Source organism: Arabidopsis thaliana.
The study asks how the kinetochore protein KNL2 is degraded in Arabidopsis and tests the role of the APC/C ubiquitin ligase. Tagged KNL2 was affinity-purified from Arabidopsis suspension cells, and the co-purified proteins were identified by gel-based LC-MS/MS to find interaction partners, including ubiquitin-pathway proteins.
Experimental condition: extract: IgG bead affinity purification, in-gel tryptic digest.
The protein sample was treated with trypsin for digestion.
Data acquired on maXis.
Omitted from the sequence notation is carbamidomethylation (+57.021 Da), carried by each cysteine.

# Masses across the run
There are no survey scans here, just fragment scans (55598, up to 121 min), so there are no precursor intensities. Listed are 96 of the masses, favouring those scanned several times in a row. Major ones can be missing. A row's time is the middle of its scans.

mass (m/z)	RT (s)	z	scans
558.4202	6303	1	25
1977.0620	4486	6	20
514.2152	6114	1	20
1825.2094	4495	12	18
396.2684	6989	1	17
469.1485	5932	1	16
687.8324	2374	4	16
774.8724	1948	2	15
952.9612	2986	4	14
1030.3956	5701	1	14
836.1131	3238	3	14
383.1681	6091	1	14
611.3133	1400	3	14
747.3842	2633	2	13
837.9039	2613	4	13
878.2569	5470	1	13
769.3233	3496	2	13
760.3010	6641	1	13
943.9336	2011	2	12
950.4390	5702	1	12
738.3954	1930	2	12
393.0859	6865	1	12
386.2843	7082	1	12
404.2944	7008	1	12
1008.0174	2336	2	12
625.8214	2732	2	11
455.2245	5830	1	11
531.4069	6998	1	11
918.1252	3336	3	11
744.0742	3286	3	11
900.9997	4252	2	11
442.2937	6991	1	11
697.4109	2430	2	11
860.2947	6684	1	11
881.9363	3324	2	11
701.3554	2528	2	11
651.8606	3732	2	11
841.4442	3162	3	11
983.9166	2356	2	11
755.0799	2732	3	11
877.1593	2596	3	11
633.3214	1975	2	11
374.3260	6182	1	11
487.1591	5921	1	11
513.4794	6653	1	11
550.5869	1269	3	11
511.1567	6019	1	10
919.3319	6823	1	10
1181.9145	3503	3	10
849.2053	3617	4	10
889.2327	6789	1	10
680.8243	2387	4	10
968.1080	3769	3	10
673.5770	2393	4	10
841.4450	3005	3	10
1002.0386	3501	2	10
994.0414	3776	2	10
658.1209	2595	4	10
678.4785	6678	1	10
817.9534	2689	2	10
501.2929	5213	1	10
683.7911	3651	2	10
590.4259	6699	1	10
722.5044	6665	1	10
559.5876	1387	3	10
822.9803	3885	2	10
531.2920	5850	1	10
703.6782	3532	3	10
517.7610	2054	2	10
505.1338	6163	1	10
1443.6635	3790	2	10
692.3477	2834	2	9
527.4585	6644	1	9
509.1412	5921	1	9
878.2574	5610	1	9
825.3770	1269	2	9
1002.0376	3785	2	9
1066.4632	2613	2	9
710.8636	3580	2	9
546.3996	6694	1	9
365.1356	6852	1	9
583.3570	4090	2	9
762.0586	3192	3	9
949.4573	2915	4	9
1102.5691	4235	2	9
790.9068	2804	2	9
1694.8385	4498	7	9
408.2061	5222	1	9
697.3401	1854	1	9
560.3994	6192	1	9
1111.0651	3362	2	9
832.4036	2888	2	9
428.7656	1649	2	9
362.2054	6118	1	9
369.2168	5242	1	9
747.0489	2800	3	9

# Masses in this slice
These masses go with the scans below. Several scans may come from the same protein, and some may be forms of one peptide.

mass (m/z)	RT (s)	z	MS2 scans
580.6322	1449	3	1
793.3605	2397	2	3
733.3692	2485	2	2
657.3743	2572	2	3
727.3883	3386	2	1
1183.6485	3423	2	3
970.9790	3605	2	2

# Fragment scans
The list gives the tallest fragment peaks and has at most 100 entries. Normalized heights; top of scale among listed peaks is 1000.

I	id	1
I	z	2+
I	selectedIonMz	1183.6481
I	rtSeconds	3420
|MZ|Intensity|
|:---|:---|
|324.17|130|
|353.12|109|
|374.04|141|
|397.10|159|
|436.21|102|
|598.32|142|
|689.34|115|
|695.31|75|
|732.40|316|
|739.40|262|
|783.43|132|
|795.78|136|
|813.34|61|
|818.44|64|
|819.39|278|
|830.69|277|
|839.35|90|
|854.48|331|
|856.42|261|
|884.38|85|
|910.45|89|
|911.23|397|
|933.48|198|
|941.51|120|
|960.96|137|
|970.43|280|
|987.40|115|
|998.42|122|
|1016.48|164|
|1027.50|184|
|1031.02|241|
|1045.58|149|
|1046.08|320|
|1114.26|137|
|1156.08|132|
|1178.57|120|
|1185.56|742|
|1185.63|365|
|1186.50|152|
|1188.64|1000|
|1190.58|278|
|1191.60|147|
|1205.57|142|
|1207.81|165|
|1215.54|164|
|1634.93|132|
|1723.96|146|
Annotated peaks: y6 = 598.32 | b7 = 732.40 | y8 = 783.43 | y9 = 854.48 | y21^2 = 1045.58 | y21^2 M+1 = 1046.08 | y16 = 1634.93
Likeliest peptide: YIPASISPENTLLIAGKPNPSIA
Posterior probability: 60%
Source protein: tRNA:m(4)X modification enzyme TRM13 (AXX17_At4g02340, A0A178UT67), if the peptide is right

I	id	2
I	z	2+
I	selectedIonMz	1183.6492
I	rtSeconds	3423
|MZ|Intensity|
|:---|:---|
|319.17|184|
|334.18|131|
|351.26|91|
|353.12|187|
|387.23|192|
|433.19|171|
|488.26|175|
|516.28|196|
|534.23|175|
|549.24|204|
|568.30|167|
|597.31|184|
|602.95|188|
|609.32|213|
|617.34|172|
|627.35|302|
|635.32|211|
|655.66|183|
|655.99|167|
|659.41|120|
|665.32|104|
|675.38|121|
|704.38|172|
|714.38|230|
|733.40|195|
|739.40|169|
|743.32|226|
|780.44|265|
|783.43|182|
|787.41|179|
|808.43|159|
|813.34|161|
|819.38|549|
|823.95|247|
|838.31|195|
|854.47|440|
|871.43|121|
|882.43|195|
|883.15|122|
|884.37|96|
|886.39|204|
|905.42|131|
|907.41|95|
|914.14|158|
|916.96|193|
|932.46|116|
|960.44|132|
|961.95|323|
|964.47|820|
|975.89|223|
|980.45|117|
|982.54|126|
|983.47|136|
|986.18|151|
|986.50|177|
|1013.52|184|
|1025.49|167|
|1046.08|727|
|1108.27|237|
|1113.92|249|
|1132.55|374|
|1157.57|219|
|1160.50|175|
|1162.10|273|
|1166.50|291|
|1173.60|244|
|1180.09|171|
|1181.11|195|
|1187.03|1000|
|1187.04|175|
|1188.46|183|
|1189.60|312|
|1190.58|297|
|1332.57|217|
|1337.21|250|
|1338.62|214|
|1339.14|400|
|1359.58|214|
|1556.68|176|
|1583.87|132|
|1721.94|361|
Annotated peaks: y4 = 387.23 | b6-H2O = 627.35 | b7-H2O = 714.38 | y8 = 783.43 | y9 = 854.47 | b11 = 1173.60 | b15 = 1583.87 | y17 = 1721.94
Likeliest peptide: YIPASISPENTLLIAGKPNPSIA
Posterior probability: 60%
Source protein: tRNA:m(4)X modification enzyme TRM13 (AXX17_At4g02340, A0A178UT67), if the peptide is right

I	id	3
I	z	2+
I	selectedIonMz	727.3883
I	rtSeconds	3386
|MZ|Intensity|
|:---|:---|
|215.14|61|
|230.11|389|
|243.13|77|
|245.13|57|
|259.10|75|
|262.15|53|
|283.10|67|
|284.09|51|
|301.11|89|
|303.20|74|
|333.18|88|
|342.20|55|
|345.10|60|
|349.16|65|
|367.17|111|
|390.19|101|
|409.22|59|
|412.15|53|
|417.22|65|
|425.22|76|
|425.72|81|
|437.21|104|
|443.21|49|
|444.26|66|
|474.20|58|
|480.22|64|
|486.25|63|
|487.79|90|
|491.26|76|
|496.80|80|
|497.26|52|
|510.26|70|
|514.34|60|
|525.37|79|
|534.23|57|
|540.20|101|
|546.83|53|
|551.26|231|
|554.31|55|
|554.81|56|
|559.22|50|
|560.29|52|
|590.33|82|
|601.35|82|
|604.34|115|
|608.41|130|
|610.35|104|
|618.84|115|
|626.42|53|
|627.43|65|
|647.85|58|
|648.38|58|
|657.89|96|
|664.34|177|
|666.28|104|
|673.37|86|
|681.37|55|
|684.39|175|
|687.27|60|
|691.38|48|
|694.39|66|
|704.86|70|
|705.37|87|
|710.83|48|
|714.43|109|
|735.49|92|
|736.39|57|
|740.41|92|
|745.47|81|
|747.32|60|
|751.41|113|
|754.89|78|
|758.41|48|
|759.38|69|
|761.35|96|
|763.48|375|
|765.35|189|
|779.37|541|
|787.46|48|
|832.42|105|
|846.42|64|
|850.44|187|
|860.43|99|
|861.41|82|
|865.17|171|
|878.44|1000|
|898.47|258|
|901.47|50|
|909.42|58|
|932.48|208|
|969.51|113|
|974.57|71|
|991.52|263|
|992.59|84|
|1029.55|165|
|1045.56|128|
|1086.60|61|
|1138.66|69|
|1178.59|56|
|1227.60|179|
Annotated peaks: y5 = 491.26 | y6 = 604.34 | y7 = 751.41 | b7-H2O = 832.42 | b7 = 850.44 | y8 = 898.47 | y9 = 969.51 | y11 = 1227.60
Likeliest peptide: IIEEAFFLATSGR
Posterior probability: 85%
Source protein: Acetolactate synthase, chloroplastic (ALS, P17597)

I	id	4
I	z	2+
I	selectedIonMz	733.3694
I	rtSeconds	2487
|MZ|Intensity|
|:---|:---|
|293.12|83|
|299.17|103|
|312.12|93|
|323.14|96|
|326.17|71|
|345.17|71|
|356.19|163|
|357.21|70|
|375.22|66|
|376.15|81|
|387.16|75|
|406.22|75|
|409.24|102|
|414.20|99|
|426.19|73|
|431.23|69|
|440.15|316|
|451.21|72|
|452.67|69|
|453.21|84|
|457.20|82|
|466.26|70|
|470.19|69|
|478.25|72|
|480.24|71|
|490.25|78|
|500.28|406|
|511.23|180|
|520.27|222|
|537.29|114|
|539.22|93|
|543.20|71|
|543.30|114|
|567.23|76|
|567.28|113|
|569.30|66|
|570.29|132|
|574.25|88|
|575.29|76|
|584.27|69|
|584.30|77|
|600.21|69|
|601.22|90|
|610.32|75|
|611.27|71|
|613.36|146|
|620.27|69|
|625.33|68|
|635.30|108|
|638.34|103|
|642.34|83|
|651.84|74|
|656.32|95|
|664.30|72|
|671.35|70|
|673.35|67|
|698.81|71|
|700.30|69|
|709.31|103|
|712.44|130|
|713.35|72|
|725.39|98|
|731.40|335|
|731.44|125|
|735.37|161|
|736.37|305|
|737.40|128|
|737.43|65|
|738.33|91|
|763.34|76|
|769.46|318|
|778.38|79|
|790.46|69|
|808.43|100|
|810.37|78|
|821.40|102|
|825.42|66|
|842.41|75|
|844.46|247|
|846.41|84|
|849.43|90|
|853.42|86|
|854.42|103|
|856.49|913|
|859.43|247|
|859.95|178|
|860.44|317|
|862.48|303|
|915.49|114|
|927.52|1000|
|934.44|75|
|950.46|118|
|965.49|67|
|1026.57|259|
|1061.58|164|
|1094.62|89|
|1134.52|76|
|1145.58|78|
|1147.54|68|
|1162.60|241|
Annotated peaks: b2 = 293.12 | b3-CH4SO = 376.15 | b3 = 440.15 | y4 = 500.28 | b4 = 539.22 | y5 = 613.36 | y12^2 = 651.84 | y6 = 712.44 | y7 = 769.46 | y8 = 856.49 | y9 = 927.52
Likeliest peptide: YEM[Oxidation]VASGVLPIDR
Posterior probability: 99%
Source protein: GTPase LSG1-1 (LSG1-1, Q9SHS8)

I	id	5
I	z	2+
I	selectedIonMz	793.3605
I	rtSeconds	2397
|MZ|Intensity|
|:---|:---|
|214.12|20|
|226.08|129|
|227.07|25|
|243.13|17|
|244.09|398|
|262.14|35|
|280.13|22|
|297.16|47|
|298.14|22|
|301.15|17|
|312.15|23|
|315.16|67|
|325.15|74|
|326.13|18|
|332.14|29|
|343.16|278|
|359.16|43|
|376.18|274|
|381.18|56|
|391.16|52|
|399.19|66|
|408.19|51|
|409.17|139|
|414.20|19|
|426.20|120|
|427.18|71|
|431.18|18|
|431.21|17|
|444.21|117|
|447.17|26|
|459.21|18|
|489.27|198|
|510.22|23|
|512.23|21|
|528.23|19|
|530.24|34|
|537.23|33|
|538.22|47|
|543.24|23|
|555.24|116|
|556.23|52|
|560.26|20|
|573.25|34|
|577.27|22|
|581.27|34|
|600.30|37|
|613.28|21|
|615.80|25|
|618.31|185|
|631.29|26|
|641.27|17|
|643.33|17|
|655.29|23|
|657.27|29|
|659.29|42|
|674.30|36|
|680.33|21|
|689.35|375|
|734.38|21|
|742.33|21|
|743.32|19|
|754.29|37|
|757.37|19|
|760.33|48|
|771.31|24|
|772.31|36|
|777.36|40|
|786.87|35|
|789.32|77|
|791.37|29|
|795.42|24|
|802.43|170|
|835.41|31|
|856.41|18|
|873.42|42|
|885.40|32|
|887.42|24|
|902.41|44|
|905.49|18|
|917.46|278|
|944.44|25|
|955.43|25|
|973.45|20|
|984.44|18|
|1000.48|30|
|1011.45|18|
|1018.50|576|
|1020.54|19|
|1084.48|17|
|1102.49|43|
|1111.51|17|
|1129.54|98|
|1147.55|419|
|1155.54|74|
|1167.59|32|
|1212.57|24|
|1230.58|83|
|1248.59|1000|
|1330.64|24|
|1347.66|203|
Annotated peaks: b3-H2O = 298.14 | b4 = 431.18 | b5-H2O = 510.22 | b5 = 528.23 | y5 = 581.27 | y6 = 680.33 | y8 = 944.44 | y10 = 1155.54
Likeliest peptide: SIDDPNYTVGFSDR
Posterior probability: 90%
Source protein: Uncharacterized protein AT4g12070 (F16J13.140, Q9SZ72)

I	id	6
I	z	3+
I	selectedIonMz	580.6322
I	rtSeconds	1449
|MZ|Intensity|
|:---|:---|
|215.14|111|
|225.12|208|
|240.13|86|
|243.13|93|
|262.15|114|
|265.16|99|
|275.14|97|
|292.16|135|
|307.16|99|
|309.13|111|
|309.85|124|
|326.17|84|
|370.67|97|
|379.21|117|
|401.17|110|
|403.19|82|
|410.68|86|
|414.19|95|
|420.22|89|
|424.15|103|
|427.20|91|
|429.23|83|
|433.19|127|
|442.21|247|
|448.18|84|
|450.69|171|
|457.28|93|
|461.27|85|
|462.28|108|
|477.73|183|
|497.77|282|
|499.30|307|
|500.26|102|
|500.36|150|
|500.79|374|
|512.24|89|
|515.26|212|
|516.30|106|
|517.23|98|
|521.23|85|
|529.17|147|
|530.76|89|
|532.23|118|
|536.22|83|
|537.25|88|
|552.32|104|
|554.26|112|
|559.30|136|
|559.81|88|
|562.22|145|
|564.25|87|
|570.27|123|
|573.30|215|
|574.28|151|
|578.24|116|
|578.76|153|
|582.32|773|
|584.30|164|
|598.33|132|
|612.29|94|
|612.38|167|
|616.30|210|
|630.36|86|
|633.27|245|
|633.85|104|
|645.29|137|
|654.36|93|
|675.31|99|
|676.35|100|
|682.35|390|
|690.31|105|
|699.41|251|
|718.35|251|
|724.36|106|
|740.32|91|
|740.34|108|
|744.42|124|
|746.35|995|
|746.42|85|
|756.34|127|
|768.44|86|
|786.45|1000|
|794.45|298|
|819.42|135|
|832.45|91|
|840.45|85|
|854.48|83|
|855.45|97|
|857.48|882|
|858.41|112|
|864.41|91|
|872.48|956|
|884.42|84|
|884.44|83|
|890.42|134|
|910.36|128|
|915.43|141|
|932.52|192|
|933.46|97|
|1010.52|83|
Annotated peaks: b7^2 = 442.21 | b8^2 = 477.73 | y9^2 = 497.77 | y4 = 499.30 | b9-H2O^2 = 512.24 | precursor-CH4SO^3 = 559.30 | b4 = 562.22 | b11-H2O^2 = 612.29 | y5 = 612.38 | b5 = 633.27 | y12^2 = 654.36 | b6-CH4SO = 682.35 | y6 = 699.41 | a6 = 718.35 | b6 = 746.35 | y7-H2O = 768.44 | y7 = 786.45 | y8-NH3 = 840.45 | y8 = 857.48
Likeliest peptide: M[Oxidation]REEALHASSLQVPR
Posterior probability: 99%
Source protein: GTPase LSG1-1 (LSG1-1, Q9SHS8)

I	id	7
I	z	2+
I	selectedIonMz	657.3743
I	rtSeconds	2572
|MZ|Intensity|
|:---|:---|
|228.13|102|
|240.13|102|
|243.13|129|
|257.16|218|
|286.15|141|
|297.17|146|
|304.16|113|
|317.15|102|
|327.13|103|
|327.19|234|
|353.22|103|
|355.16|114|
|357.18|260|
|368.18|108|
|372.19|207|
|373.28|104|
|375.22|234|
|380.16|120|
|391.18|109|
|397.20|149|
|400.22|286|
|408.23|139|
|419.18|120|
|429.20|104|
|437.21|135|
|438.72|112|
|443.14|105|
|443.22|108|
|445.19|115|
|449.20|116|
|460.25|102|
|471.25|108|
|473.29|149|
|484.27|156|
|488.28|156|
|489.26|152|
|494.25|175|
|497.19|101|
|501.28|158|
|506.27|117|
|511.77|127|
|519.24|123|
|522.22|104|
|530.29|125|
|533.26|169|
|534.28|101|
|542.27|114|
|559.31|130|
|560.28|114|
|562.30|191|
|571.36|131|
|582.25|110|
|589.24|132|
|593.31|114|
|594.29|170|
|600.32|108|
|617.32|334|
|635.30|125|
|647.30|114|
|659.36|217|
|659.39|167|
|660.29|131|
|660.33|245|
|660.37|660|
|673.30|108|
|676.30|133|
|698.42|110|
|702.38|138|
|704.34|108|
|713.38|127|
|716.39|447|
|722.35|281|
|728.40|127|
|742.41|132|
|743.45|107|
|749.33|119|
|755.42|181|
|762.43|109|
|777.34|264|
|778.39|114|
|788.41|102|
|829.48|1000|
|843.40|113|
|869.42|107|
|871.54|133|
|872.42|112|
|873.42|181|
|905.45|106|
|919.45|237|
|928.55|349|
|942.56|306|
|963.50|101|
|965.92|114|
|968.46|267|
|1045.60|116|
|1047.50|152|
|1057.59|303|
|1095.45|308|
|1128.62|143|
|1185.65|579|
Annotated peaks: b3-NH3 = 240.13 | b3 = 257.16 | y2-H2O = 286.15 | y2 = 304.16 | b4-NH3 = 355.16 | int(GADI) = 357.18 | b4 = 372.19 | y3-NH3 = 400.22 | y4-NH3 = 471.25 | y4 = 488.28 | y5 = 617.32 | y6 = 716.39 | y7 = 829.48 | y8 = 942.56 | y9 = 1057.59 | y10 = 1128.62 | y11 = 1185.65
Likeliest peptide: KGADILVEALER
Posterior probability: 99%
Source protein: Acetolactate synthase, chloroplastic (ALS, P17597)

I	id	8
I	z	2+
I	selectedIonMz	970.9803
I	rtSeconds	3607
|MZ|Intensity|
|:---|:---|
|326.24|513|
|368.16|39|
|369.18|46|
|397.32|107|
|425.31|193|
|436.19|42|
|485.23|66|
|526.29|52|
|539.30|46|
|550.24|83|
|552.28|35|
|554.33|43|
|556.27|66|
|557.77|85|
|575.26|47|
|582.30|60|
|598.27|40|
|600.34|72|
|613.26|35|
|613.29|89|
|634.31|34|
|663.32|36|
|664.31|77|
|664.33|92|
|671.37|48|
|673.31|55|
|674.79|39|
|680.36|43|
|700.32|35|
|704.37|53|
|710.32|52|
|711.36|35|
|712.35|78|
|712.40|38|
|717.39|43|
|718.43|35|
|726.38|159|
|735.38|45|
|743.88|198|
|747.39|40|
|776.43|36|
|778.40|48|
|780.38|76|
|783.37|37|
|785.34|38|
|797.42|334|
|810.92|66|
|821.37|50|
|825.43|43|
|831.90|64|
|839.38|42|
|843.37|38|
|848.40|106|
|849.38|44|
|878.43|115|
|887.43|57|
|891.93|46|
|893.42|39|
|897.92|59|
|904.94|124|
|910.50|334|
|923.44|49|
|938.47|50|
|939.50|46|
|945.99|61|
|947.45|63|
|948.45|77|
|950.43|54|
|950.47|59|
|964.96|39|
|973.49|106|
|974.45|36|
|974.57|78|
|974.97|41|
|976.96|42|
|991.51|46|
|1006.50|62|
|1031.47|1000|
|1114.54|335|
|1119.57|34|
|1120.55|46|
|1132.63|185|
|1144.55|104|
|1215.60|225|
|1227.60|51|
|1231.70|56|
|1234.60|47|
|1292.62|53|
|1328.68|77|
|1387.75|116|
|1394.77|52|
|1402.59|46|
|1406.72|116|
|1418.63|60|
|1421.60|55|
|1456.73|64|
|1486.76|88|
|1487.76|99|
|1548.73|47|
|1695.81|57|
Annotated peaks: b4 = 485.23 | b5 = 613.29 | b6 = 726.38 | b7-NH3 = 780.38 | b7 = 797.42 | b8 = 910.50 | y8 = 1031.47 | y9 = 1144.55 | y10 = 1215.60 | y11 = 1328.68 | y12 = 1456.73 | y14-NH3 = 1695.81
Likeliest peptide: DIQQQLAIPNWEQAMR
Posterior probability: 90%
Source protein: Acetolactate synthase, chloroplastic (ALS, P17597)

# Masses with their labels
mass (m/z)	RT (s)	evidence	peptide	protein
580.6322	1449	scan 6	M[Oxidation]REEALHASSLQVPR	LSG1-1
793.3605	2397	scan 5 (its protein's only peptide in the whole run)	SIDDPNYTVGFSDR	F16J13.140 (rests on one peptide)
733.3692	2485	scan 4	YEM[Oxidation]VASGVLPIDR	LSG1-1
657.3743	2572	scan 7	KGADILVEALER	ALS
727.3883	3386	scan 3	IIEEAFFLATSGR	ALS
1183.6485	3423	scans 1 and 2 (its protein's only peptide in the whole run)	YIPASISPENTLLIAGKPNPSIA (uncertain)	tRNA:m(4)X modification enzyme TRM13 (A0A178UT67), if the peptide is right (rests on one peptide)
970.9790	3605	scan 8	DIQQQLAIPNWEQAMR	ALS

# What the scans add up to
- Scans 3, 7 and 8: 3 peptides of Acetolactate synthase, chloroplastic (ALS, P17597). These scans cover residues 98-109, 234-246 and 257-272 of its 670 residues.
- Scans 4 and 6: 2 peptides of GTPase LSG1-1 (LSG1-1, Q9SHS8). These scans cover residues 95-109 and 369-381 of its 537 residues.